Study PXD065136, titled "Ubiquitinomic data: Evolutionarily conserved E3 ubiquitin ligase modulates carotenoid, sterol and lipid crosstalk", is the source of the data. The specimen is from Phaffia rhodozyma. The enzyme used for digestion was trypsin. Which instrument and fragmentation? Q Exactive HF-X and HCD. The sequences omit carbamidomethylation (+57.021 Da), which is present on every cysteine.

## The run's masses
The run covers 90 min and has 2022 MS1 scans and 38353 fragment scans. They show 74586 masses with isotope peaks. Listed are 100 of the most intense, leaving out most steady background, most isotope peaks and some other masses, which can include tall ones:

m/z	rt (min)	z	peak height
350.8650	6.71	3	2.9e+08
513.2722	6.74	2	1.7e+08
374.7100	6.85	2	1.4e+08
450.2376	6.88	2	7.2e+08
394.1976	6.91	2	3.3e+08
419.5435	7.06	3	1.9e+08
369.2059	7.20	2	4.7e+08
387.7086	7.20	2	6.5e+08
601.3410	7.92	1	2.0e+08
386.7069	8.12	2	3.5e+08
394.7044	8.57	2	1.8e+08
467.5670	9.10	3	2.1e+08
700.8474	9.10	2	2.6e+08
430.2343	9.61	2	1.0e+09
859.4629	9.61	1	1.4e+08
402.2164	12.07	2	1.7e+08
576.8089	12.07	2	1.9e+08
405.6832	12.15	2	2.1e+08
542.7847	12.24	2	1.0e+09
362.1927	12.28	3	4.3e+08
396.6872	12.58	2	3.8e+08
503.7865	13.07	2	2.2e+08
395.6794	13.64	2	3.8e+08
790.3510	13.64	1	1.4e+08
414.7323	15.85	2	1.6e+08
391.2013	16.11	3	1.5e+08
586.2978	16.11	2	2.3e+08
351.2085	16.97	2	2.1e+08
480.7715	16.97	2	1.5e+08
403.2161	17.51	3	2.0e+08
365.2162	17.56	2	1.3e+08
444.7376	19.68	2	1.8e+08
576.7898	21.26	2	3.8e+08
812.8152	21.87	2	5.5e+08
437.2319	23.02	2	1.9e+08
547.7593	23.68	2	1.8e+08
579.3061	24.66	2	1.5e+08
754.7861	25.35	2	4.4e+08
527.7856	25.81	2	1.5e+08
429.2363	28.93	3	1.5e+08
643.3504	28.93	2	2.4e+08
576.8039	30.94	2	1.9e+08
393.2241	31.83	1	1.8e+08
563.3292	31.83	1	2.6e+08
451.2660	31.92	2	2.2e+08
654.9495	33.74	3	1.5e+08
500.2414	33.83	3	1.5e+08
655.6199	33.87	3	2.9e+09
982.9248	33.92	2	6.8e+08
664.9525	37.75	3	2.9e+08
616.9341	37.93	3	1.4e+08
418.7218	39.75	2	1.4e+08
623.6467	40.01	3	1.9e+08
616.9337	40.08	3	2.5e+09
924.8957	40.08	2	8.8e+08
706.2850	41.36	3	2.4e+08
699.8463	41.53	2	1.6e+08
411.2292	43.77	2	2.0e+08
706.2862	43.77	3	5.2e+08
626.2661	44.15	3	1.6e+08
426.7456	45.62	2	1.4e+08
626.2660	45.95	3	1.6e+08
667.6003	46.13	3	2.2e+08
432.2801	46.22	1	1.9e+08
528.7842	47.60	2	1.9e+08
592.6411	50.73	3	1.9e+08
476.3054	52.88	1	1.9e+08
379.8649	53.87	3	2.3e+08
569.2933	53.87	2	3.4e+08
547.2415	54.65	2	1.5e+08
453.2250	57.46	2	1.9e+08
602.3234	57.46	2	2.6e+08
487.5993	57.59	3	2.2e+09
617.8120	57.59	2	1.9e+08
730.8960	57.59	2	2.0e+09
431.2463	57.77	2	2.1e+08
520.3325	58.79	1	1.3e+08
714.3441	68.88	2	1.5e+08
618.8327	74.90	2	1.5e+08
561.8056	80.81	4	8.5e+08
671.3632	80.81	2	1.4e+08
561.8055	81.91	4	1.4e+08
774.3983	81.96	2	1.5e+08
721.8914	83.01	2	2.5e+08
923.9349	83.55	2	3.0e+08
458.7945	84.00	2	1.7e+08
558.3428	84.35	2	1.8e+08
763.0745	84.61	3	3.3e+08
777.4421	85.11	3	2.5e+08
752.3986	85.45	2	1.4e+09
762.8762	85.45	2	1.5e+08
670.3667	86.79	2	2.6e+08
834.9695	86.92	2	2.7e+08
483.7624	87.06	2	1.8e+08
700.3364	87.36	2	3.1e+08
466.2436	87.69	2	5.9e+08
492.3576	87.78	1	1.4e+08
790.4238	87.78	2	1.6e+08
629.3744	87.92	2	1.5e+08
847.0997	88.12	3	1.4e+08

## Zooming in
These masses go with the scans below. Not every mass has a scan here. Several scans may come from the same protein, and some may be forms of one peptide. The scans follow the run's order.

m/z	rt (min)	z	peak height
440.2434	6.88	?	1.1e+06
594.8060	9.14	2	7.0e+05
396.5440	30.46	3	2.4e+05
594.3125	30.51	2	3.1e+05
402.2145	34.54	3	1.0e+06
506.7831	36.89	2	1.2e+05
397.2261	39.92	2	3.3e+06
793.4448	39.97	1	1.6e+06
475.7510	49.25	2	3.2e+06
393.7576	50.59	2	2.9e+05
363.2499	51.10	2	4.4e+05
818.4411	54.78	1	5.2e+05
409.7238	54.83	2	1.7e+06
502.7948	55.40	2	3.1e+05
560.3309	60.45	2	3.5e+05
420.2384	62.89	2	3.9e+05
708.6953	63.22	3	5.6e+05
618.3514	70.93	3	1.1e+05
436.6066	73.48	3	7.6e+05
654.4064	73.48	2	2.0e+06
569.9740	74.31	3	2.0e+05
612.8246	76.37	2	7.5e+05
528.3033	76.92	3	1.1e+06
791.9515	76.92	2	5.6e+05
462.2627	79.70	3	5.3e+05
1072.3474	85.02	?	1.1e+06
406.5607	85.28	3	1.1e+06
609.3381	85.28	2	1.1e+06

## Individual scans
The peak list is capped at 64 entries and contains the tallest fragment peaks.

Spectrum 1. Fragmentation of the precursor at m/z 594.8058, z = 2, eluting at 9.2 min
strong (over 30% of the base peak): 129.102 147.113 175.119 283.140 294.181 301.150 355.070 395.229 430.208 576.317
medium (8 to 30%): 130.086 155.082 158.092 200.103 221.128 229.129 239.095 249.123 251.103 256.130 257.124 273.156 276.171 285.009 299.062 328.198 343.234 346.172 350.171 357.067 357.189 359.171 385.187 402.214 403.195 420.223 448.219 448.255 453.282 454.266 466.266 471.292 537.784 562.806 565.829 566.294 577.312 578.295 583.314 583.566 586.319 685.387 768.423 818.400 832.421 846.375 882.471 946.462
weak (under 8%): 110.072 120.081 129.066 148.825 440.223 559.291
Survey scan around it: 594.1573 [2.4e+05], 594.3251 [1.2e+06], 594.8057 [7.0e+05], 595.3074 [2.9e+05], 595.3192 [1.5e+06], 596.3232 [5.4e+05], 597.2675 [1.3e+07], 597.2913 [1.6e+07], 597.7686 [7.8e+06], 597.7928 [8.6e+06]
Peak labels: none
Sequences that fit: not identified

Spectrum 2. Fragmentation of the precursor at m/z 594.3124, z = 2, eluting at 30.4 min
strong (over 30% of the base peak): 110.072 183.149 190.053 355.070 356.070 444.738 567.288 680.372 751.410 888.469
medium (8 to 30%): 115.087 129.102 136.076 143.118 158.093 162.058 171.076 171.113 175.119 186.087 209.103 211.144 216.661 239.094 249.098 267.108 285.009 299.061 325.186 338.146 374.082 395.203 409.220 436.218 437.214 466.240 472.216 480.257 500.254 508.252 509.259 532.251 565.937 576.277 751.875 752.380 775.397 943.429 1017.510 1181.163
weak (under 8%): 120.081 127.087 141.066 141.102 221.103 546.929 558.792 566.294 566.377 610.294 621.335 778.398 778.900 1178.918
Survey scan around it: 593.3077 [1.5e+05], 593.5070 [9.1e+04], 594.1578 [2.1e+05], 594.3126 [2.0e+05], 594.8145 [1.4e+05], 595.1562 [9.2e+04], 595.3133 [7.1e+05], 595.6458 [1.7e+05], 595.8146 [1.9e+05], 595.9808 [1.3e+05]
Peak labels: 175.119 is y1+ | 395.203 is y3+ | 466.240 is y4+ | 567.288 is y5+ | 680.372 is y6+ | 751.410 is y7+ | 888.469 is y8+ | 444.738 is y8++ | 1017.510 is y9+ | 509.259 is y9++ | 558.792 is y10++ | 171.113 is b2+ | 437.214 is b4+ | 508.252 is b5+ | 621.335 is b6+ | 158.093 is y1-NH3+ | 500.254 is y9-H2O++ | 143.118 is a2+ | 409.220 is a4+ | 480.257 is a5+ | 209.103 is internal HA | 249.098 is internal EH-H2O | 267.108 is internal EH | 338.146 is internal EHA | 110.072 is immonium H | 136.076 is immonium Y
Sequences that fit:
  AVEHALTAGYR: 0.99

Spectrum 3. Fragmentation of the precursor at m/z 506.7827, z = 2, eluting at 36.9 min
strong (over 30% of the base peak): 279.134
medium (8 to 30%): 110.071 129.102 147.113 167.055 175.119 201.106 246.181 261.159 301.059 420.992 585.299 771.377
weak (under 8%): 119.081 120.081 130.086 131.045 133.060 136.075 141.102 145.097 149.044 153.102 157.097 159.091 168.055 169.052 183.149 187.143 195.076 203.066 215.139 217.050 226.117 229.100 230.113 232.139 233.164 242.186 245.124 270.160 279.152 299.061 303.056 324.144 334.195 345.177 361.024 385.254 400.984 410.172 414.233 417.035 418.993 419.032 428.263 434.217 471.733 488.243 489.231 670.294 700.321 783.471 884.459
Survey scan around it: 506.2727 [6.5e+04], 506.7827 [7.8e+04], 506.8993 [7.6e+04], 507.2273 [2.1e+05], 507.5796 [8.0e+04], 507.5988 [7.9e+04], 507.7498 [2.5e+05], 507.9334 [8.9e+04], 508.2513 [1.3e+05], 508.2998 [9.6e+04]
Peak labels: 175.119 is y1+ | 488.243 is y4+ | 585.299 is y5+ | 771.377 is y6+ | 884.459 is y7+ | 242.186 is b2+ | 428.263 is b3+ | 434.217 is y7-NH3++ | 159.091 is immonium W
Sequences that fit:
  KLWPSPER: 0.90

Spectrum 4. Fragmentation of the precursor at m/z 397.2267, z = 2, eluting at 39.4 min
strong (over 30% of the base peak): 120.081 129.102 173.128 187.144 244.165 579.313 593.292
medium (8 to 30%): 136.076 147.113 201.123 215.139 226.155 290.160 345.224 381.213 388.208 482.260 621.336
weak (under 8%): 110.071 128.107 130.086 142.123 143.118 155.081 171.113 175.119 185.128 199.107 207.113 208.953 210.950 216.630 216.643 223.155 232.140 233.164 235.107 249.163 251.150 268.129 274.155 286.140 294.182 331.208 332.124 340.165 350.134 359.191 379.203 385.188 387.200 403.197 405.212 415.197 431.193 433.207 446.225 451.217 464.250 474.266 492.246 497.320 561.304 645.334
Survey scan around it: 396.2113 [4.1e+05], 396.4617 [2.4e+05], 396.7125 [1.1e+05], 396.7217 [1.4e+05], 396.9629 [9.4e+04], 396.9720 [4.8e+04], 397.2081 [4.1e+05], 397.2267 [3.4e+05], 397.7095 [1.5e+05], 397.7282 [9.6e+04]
Peak labels: 147.113 is y1+ | 294.182 is y2+ | 381.213 is y3+ | 482.260 is y4+ | 579.313 is y5+ | 290.160 is y5++ | 215.139 is b2+ | 129.102 is y1-H2O+ | 130.086 is y1-NH3+ | 464.250 is y4-H2O+ | 561.304 is y5-H2O+ | 187.144 is a2+ | 268.129 is internal PTS-H2O | 286.140 is internal PTS | 433.207 is internal PTSF | 120.081 is immonium F
Sequences that fit:
  TLPTSFK: 0.85
  another sequence or form: 0.15

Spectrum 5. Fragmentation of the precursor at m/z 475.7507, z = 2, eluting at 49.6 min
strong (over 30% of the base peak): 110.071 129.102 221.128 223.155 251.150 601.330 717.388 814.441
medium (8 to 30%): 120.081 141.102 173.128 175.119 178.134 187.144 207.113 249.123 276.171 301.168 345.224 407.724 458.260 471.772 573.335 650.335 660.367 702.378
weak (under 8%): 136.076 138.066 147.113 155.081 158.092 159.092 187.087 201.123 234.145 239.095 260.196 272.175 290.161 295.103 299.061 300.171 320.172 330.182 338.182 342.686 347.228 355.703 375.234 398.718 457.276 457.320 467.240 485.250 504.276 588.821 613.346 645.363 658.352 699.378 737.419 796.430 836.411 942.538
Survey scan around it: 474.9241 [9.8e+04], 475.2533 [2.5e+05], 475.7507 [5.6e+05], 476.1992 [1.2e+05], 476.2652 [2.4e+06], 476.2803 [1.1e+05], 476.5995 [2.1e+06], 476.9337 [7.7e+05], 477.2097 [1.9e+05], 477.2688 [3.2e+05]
Peak labels: 175.119 is y1+ | 375.234 is y3+ | 504.276 is y4+ | 601.330 is y5+ | 301.168 is y5++ | 702.378 is y6+ | 249.123 is b2+ | 158.092 is y1-NH3+ | 342.686 is y6-H2O++ | 221.128 is a2+ | 467.240 is precursor-NH3++ | 120.081 is immonium F
Sequences that fit:
  TFTPESLR: 0.99

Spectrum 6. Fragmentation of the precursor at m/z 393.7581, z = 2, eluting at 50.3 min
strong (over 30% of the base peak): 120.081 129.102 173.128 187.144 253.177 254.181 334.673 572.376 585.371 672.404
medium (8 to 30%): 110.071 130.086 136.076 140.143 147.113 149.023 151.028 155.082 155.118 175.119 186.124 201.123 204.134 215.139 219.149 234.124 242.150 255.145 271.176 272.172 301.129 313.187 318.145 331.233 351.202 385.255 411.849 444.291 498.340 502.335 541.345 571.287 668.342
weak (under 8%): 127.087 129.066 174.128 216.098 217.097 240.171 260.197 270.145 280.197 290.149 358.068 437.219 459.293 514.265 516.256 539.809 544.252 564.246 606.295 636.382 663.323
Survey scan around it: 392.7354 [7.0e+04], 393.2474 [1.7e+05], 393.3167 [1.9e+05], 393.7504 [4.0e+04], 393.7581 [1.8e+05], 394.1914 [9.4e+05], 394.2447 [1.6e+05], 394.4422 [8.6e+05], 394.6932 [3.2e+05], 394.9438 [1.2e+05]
Peak labels: 147.113 is y1+ | 260.197 is y2+ | 331.233 is y3+ | 459.293 is y4+ | 572.376 is y5+ | 215.139 is b2+ | 129.102 is y1-H2O+ | 130.086 is y1-NH3+ | 187.144 is a2+
Sequences that fit:
  TILQAIK: 0.98
Further peaks fit a co-eluting peptide: LSSLLPR, 2+, precursor 393.25. Ions: 175.119 is y1+ | 201.123 is b2+ | 272.172 is y2+ | 385.255 is y3+ | 498.340 is y4+ | 585.371 is y5+ | 672.404 is y6+

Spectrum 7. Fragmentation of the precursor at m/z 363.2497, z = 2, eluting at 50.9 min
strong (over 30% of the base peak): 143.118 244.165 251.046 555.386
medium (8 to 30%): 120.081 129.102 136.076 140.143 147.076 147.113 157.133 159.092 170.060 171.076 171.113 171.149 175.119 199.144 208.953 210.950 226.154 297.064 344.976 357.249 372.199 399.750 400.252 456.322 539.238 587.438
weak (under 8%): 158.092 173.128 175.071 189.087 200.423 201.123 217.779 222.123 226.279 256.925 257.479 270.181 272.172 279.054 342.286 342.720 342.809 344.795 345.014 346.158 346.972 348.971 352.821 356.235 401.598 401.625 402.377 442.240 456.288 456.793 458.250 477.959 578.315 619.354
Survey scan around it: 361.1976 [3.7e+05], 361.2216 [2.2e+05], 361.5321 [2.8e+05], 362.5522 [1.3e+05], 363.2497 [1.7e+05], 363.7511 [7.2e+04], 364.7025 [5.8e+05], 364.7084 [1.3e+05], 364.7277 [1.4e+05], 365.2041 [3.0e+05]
Peak labels: 147.113 is y1+ | 244.165 is y2+ | 357.249 is y3+ | 456.322 is y4+ | 555.386 is y5+ | 171.113 is b2+ | 270.181 is b3+ | 129.102 is y1-H2O+ | 226.154 is y2-H2O+ | 143.118 is a2+
Sequences that fit:
  GLVVLPK: 0.50
  GIVVLPK: 0.50
I/L variants: identical fragment masses.

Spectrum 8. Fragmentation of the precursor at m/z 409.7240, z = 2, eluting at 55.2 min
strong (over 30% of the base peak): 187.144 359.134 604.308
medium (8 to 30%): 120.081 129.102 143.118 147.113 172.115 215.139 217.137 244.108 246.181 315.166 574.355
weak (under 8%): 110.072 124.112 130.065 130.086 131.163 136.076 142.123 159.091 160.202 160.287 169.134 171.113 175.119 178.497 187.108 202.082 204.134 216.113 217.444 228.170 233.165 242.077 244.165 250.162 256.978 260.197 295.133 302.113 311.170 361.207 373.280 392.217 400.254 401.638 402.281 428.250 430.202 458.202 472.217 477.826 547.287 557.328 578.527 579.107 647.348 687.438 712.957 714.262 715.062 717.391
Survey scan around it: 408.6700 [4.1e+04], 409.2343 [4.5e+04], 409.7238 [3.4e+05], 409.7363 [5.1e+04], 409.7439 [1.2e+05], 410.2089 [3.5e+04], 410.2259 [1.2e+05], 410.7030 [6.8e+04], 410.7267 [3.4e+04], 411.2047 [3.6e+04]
Peak labels: 147.113 is y1+ | 246.181 is y2+ | 361.207 is y3+ | 547.287 is y4+ | 604.308 is y5+ | 717.391 is y6+ | 215.139 is b2+ | 129.102 is y1-H2O+ | 130.086 is y1-NH3+ | 228.170 is y2-H2O+ | 187.144 is a2+ | 244.165 is a3+ | 143.118 is internal LG-CO | 171.113 is internal LG | 216.113 is internal GW-CO | 244.108 is internal GW | 302.113 is internal WD | 359.134 is internal GWD | 458.202 is internal GWDV | 472.217 is internal LGWD | 159.091 is immonium W
Sequences that fit:
  TLGWDVK: 0.99

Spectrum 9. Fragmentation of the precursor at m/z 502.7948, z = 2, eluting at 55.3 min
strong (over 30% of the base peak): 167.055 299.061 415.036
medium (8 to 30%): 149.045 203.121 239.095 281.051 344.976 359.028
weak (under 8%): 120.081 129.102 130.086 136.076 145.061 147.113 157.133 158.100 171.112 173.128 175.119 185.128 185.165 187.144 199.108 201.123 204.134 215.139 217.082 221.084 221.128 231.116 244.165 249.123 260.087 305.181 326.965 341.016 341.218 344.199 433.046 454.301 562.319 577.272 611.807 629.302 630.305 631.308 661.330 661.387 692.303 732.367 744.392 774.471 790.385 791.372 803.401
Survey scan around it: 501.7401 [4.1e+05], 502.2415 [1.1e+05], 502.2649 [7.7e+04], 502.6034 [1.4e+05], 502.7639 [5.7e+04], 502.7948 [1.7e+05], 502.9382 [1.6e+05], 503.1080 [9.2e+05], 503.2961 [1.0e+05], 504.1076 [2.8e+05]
Peak labels: 147.113 is y1+ | 204.134 is y2+ | 305.181 is y3+ | 562.319 is y6+ | 661.387 is y7+ | 774.471 is y8+ | 231.116 is b2+ | 344.199 is b3+ | 129.102 is y1-H2O+ | 130.086 is y1-NH3+ | 203.121 is a2+
Sequences that fit:
  MVLVGTVTGK: 0.90

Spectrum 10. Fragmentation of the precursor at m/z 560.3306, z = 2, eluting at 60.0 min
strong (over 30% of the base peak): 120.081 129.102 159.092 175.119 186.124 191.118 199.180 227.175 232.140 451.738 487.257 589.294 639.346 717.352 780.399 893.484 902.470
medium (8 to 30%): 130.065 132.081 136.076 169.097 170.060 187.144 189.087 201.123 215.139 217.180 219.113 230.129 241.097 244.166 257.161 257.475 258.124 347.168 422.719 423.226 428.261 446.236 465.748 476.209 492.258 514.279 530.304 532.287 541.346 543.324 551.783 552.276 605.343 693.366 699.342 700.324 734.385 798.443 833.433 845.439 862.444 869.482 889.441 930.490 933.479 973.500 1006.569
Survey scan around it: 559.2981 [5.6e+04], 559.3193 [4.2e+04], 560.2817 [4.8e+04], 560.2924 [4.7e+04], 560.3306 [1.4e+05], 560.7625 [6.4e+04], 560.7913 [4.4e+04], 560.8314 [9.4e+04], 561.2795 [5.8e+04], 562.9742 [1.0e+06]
Peak labels: 175.119 is y1+ | 530.304 is y4+ | 693.366 is y5+ | 780.399 is y6+ | 893.484 is y7+ | 1006.569 is y8+ | 227.175 is b2+ | 199.180 is a2+ | 136.076 is immonium Y
Sequences that fit:
  ILISYQVQR: 0.99
Further peaks fit a co-eluting peptide: WAQELGM[Oxidation]IR, 2+, precursor 560.29. Ions: 258.124 is b2+ | 492.258 is y4+ | 605.343 is y5+ | 734.385 is y6+ | 862.444 is y7+ | 933.479 is y8+

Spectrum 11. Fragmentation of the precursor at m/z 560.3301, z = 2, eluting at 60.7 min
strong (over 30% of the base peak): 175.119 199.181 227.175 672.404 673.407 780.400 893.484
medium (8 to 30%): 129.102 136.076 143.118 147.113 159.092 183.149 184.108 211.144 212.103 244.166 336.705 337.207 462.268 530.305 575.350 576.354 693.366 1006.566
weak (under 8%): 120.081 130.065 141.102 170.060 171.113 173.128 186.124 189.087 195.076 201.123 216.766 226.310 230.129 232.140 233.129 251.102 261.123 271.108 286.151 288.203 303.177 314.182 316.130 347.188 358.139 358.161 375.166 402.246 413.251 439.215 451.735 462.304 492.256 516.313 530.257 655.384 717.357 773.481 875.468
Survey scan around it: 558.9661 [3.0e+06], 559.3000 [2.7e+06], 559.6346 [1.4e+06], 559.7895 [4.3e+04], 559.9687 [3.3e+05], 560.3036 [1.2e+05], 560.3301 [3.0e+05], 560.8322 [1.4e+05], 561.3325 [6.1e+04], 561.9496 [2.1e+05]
Same precursor as scan 10. The peaks in common include that scan's b2+, y1+, y4+, y5+, y6+, y7+ and y8+.
Peak labels: 175.119 is y1+ | 303.177 is y2+ | 402.246 is y3+ | 530.305 is y4+ | 693.366 is y5+ | 347.188 is y5++ | 780.400 is y6+ | 893.484 is y7+ | 1006.566 is y8+ | 227.175 is b2+ | 286.151 is y2-NH3+ | 875.468 is y7-H2O+ | 199.181 is a2+ | 173.128 is internal IS-CO | 201.123 is internal IS | 251.102 is internal SY | 136.076 is immonium Y
Sequences that fit:
  ILISYQVQR: 0.99

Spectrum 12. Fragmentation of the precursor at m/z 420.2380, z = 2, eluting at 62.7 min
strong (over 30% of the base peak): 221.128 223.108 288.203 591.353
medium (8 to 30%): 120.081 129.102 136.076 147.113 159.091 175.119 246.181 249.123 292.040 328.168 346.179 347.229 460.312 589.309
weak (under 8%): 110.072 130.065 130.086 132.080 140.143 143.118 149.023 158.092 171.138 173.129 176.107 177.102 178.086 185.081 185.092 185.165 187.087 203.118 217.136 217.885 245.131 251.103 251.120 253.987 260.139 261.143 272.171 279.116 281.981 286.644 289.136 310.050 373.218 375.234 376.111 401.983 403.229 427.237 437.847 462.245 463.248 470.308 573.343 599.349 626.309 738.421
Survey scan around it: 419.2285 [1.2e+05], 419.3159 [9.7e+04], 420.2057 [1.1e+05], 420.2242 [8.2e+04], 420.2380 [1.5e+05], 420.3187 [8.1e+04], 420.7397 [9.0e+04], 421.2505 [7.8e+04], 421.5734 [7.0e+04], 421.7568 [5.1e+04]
Peak labels: 147.113 is y1+ | 246.181 is y2+ | 347.229 is y3+ | 460.312 is y4+ | 591.353 is y5+ | 738.421 is y6+ | 249.123 is b2+ | 129.102 is y1-H2O+ | 130.086 is y1-NH3+ | 573.343 is y5-H2O+ | 221.128 is a2+ | 328.168 is internal MIT-H2O | 346.179 is internal MIT | 120.081 is immonium F
Sequences that fit:
  TFMITVK: 0.99

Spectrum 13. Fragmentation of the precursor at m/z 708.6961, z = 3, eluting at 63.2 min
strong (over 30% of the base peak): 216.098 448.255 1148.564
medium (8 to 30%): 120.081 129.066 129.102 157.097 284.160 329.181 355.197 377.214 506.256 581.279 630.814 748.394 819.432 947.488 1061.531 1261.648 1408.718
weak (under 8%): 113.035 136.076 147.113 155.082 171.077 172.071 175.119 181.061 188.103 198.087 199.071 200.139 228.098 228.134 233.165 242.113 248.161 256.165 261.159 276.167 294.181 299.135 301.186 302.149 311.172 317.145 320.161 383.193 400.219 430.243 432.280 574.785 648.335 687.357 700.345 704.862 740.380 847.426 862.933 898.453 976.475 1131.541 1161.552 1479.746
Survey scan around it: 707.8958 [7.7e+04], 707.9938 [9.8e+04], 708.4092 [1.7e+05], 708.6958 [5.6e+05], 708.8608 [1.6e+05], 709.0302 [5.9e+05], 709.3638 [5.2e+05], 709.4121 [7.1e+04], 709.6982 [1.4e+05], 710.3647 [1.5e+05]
Peak labels: 175.119 is y1+ | 276.167 is y2+ | 377.214 is y3+ | 506.256 is y4+ | 748.394 is y5+ | 819.432 is y6+ | 947.488 is y7+ | 1061.531 is y8+ | 1148.564 is y9+ | 574.785 is y9++ | 1261.648 is y10+ | 1408.718 is y11+ | 704.862 is y11++ | 1479.746 is y12+ | 740.380 is y12++ | 862.933 is y15++ | 898.453 is y16++ | 216.098 is b2+ | 329.181 is b3+ | 400.219 is b4+ | 1131.541 is y9-NH3+ | 198.087 is b2-H2O+ | 199.071 is b2-NH3+ | 311.172 is b3-H2O+ | 383.193 is b4-NH3+ | 188.103 is a2+ | 301.186 is a3+ | 129.066 is internal AG | 200.139 is internal NL-CO | 228.134 is internal NL | 233.165 is internal FL-CO | 261.159 is internal FL | 302.149 is internal TAF-H2O | 317.145 is internal AGST | 320.161 is internal TAF | 120.081 is immonium F
Sequences that fit:
  TNLAGSTAFLSNQAK[GG]ETTR: 0.99

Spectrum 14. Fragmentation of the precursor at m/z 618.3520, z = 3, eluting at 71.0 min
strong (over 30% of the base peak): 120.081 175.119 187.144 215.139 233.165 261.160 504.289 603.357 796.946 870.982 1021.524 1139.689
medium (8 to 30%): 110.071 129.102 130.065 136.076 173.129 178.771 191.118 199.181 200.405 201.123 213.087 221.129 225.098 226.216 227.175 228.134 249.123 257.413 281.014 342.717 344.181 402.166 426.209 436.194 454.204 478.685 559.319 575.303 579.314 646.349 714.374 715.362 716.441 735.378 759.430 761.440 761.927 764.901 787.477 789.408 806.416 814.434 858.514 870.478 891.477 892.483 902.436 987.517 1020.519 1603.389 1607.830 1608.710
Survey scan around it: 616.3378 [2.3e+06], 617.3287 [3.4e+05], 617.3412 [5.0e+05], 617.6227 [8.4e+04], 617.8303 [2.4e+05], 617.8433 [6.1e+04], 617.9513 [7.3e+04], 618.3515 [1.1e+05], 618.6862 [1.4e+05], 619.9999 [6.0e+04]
Peak labels: 175.119 is y1+ | 504.289 is y3+ | 603.357 is y4+ | 716.441 is y5+ | 787.477 is y6+ | 858.514 is y7+ | 1139.689 is y10+ | 796.946 is y15++ | 870.478 is y16++ | 261.160 is b2+ | 233.165 is a2+ | 225.098 is internal SH | 110.071 is immonium H | 120.081 is immonium F | 870.982 is y16++ M+1
Sequences that fit:
  LFAGTSHPALAALVSK[GG]R: 0.99

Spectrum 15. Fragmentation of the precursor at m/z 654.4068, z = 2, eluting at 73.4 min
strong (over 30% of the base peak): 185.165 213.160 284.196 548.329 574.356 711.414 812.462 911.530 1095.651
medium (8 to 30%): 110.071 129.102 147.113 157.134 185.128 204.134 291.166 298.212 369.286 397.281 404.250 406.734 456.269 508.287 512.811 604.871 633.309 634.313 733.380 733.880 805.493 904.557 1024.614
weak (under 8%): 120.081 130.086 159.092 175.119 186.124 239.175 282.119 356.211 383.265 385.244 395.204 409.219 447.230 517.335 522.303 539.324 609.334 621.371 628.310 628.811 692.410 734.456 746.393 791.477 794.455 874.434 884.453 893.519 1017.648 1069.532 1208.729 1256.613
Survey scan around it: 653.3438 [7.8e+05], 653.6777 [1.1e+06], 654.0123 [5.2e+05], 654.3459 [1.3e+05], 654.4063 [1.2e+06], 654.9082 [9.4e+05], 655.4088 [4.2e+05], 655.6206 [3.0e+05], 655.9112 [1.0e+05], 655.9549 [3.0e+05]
Peak labels: 147.113 is y1+ | 204.134 is y2+ | 291.166 is y3+ | 404.250 is y4+ | 517.335 is y5+ | 574.356 is y6+ | 711.414 is y7+ | 356.211 is y7++ | 812.462 is y8+ | 406.734 is y8++ | 911.530 is y9+ | 456.269 is y9++ | 1024.614 is y10+ | 512.811 is y10++ | 1095.651 is y11+ | 548.329 is y11++ | 1208.729 is y12+ | 604.871 is y12++ | 213.160 is b2+ | 284.196 is b3+ | 397.281 is b4+ | 734.456 is b7+ | 791.477 is b8+ | 904.557 is b9+ | 1017.648 is b10+ | 129.102 is y1-H2O+ | 130.086 is y1-NH3+ | 186.124 is y2-H2O+ | 794.455 is y8-H2O+ | 893.519 is y9-H2O+ | 539.324 is y11-H2O++ | 185.165 is a2+ | 369.286 is a4+ | 157.134 is internal LA-CO | 185.128 is internal LA | 298.212 is internal LAI | 385.244 is internal AIVT | 395.204 is internal VTHG | 409.219 is internal THGI | 110.071 is immonium H
Sequences that fit:
  VLAIVTHGILSGK: 0.99

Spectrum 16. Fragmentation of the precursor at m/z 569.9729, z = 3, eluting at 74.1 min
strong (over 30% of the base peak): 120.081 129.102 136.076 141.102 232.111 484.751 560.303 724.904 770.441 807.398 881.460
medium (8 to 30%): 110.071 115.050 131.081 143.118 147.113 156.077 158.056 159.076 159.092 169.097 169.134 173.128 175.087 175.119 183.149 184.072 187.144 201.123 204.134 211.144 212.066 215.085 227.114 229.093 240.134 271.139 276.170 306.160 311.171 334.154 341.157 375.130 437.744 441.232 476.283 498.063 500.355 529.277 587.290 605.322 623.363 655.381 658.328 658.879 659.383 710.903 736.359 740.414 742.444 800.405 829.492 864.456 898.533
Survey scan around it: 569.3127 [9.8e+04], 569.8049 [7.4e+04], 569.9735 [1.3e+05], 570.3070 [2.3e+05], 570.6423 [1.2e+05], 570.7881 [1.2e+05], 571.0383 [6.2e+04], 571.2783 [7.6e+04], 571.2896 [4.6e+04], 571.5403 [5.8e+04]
Peak labels: 147.113 is y1+ | 560.303 is y6+ | 770.441 is y8+ | 898.533 is y9+ | 623.363 is y12++ | 658.879 is y13++ | 740.414 is y14++ | 229.093 is b2+ | 129.102 is y1-H2O+ | 655.381 is y7-H2O+ | 212.066 is b2-NH3+ | 375.130 is b3-NH3+ | 476.283 is internal SLFK | 120.081 is immonium F | 136.076 is immonium Y | 659.383 is y13++ M+1
Sequences that fit:
  NNYASLFKPLPSAGTK: 0.90

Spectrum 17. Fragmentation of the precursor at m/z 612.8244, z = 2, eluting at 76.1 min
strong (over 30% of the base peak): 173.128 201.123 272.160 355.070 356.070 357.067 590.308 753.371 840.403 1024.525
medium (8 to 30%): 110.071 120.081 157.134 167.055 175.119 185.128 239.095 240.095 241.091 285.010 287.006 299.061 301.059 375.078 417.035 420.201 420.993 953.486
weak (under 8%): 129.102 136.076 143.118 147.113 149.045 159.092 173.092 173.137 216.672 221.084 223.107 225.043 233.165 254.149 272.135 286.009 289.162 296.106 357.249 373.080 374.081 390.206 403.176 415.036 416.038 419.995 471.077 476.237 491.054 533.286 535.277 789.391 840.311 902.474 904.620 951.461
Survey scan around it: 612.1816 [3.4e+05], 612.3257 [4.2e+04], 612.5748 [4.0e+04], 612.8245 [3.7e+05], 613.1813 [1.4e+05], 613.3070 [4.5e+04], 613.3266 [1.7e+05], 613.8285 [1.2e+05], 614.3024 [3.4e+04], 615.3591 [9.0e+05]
Peak labels: 175.119 is y1+ | 289.162 is y2+ | 420.201 is y3+ | 533.286 is y4+ | 590.308 is y5+ | 753.371 is y6+ | 840.403 is y7+ | 953.486 is y8+ | 1024.525 is y9+ | 201.123 is b2+ | 272.160 is b3+ | 272.135 is y2-NH3+ | 403.176 is y3-NH3+ | 254.149 is b3-H2O+ | 173.128 is a2+ | 157.134 is internal IA-CO | 185.128 is internal IA | 136.076 is immonium Y
Sequences that fit:
  SIALSYGIMNR: 0.99

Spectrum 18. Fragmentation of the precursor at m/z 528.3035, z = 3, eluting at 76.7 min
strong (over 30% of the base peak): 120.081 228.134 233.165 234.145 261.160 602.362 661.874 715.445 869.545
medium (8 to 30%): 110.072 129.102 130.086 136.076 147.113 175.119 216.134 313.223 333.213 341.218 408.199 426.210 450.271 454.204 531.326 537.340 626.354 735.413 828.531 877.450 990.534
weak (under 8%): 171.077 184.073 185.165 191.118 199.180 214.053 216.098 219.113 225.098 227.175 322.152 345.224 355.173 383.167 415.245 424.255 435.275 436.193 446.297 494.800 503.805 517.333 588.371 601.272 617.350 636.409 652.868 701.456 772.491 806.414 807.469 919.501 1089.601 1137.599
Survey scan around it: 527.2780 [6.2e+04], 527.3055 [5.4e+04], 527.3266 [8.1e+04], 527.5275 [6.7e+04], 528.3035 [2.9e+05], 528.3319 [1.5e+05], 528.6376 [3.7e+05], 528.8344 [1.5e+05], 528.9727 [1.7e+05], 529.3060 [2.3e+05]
Relative to scan 14, the neutral mass is about 270.15 Da lighter. Shared peaks include that scan's b2+. Moved by the same mass: scan 14's y3+ to 234.145 (y2+ here), y4+ to 333.213 (y3+ here), y5+ to 446.297 (y4+ here), y6+ to 517.333 (y5+ here), y7+ to 588.371 (y6+ here).
Peak labels: 147.113 is y1+ | 234.145 is y2+ | 333.213 is y3+ | 446.297 is y4+ | 517.333 is y5+ | 588.371 is y6+ | 701.456 is y7+ | 772.491 is y8+ | 869.545 is y9+ | 435.275 is y9++ | 503.805 is y10++ | 626.354 is y13++ | 661.874 is y14++ | 735.413 is y15++ | 261.160 is b2+ | 1137.599 is b12+ | 129.102 is y1-H2O+ | 130.086 is y1-NH3+ | 216.134 is y2-H2O+ | 494.800 is y10-H2O++ | 617.350 is y13-H2O++ | 652.868 is y14-H2O++ | 233.165 is a2+ | 191.118 is internal FA-CO | 219.113 is internal FA | 225.098 is internal SH | 322.152 is internal SHP | 383.167 is internal GTSH | 424.255 is internal PALAA | 537.340 is internal PALAAL | 110.072 is immonium H | 120.081 is immonium F
Sequences that fit:
  LFAGTSHPALAALVSK: 0.99

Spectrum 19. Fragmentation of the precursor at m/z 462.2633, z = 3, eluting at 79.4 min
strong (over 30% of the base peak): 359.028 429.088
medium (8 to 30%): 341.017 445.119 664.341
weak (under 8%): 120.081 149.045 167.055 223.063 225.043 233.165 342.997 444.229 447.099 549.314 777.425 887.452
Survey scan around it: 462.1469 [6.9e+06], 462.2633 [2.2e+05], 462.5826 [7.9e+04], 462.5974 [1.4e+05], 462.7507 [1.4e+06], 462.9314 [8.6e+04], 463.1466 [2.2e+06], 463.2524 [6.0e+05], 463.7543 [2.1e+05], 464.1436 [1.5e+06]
Peak labels: 887.452 is y7+ | 444.229 is y7++ | 120.081 is immonium F
Sequences that fit:
  ITAVIPHFPYAR: 0.60
  another sequence or form: 0.40

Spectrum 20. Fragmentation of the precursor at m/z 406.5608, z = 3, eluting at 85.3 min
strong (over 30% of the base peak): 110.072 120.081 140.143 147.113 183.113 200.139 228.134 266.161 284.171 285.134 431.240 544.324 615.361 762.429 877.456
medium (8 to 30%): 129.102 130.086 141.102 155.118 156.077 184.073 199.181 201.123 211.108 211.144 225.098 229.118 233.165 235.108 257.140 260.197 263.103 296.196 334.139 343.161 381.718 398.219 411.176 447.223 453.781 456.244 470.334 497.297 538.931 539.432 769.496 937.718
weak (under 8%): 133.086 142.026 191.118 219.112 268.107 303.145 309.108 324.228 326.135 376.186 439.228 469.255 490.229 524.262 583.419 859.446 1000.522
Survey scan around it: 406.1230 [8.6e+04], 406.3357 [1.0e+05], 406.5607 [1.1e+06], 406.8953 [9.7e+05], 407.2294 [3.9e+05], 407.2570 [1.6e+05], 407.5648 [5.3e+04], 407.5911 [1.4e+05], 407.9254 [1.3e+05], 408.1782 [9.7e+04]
Peak labels: 147.113 is y1+ | 284.171 is y2+ | 431.240 is y3+ | 544.324 is y4+ | 615.361 is y5+ | 762.429 is y6+ | 381.718 is y6++ | 877.456 is y7+ | 439.228 is y7++ | 228.134 is b2+ | 456.244 is b4+ | 129.102 is y1-H2O+ | 130.086 is y1-NH3+ | 266.161 is y2-H2O+ | 859.446 is y7-H2O+ | 211.108 is b2-NH3+ | 200.139 is a2+ | 191.118 is internal FA-CO | 201.123 is internal ID-CO | 219.112 is internal FA | 229.118 is internal ID | 235.108 is internal DF-CO | 257.140 is internal FH-CO | 263.103 is internal DF | 285.134 is internal FH | 334.139 is internal DFA | 343.161 is internal NID | 376.186 is internal IDF | 398.219 is internal LFH | 447.223 is internal IDFA | 469.255 is internal ALFH | 490.229 is internal NIDF | 110.072 is immonium H | 120.081 is immonium F
Sequences that fit:
  LNIDFALFHK: 0.99

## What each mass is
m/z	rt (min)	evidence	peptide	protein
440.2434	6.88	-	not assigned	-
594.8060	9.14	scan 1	not assigned	-
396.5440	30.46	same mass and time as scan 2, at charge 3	AVEHALTAGYR	Glycerol dehydrogenase (A0A0F7SVX0)
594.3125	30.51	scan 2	AVEHALTAGYR	Glycerol dehydrogenase (A0A0F7SVX0)
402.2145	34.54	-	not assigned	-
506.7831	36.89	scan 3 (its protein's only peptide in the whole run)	KLWPSPER	Nucleic acid-binding, OB-fold (A0A0F7SE92) (rests on one peptide)
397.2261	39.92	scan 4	TLPTSFK	Glycerol dehydrogenase (A0A0F7SVX0)
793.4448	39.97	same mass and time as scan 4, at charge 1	TLPTSFK	Glycerol dehydrogenase (A0A0F7SVX0)
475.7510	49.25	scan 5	TFTPESLR	Predicted tubulin-tyrosine ligase (A0A0F7SIZ8)
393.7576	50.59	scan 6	TILQAIK	Glycoside hydrolase (A0A0F7SHS2)
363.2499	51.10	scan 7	GLVVLPK (I or L uncertain)	Glycerol dehydrogenase (A0A0F7SVX0)
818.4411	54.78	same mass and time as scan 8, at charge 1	TLGWDVK	Predicted tubulin-tyrosine ligase (A0A0F7SIZ8)
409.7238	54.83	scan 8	TLGWDVK	Predicted tubulin-tyrosine ligase (A0A0F7SIZ8)
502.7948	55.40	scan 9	MVLVGTVTGK	ribose-phosphate diphosphokinase (A0A0F7SVH3)
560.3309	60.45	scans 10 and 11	ILISYQVQR	Glycerol dehydrogenase (A0A0F7SVX0)
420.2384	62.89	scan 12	TFMITVK	Glycoside hydrolase (A0A0F7SHS2)
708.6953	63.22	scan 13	TNLAGSTAFLSNQAK[GG]ETTR	Glycoside hydrolase (A0A0F7SHS2)
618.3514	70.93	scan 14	LFAGTSHPALAALVSK[GG]R	ribose-phosphate diphosphokinase (A0A0F7SVH3)
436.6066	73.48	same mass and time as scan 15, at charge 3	VLAIVTHGILSGK	ribose-phosphate diphosphokinase (A0A0F7SVH3)
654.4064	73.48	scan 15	VLAIVTHGILSGK	ribose-phosphate diphosphokinase (A0A0F7SVH3)
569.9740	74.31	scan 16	NNYASLFKPLPSAGTK	Predicted tubulin-tyrosine ligase (A0A0F7SIZ8)
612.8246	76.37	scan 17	SIALSYGIMNR	Predicted tubulin-tyrosine ligase (A0A0F7SIZ8)
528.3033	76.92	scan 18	LFAGTSHPALAALVSK	ribose-phosphate diphosphokinase (A0A0F7SVH3)
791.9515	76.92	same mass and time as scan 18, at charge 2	LFAGTSHPALAALVSK	ribose-phosphate diphosphokinase (A0A0F7SVH3)
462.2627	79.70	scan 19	ITAVIPHFPYAR (uncertain)	ribose-phosphate diphosphokinase (A0A0F7SVH3), if the peptide is right
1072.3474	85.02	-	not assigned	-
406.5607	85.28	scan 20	LNIDFALFHK	ribose-phosphate diphosphokinase (A0A0F7SVH3)
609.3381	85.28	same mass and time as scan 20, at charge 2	LNIDFALFHK	ribose-phosphate diphosphokinase (A0A0F7SVH3)

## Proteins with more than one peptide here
- Scans 2, 4, 7, 10 and 11: 4 peptides of Glycerol dehydrogenase (A0A0F7SVX0, Phaffia rhodozyma). These scans cover residues 2-8, 33-43 and 240-255 of its 309 residues.
- Scans 5, 8, 16 and 17: 4 peptides of Predicted tubulin-tyrosine ligase (A0A0F7SIZ8, Phaffia rhodozyma). These scans cover residues 35-41, 153-171 and 229-244 of its 347 residues.
- Scans 6, 12 and 13: 3 peptides of Glycoside hydrolase (A0A0F7SHS2, Phaffia rhodozyma). These scans cover residues 477-483, 779-797 and 844-850 of its 895 residues.
- Scans 9, 14, 15, 18 and 20: 5 peptides of ribose-phosphate diphosphokinase (A0A0F7SVH3, Phaffia rhodozyma). These scans cover residues 11-27, 190-199, 210-219 and 249-261 of its 329 residues. Scan 19 may belong here too.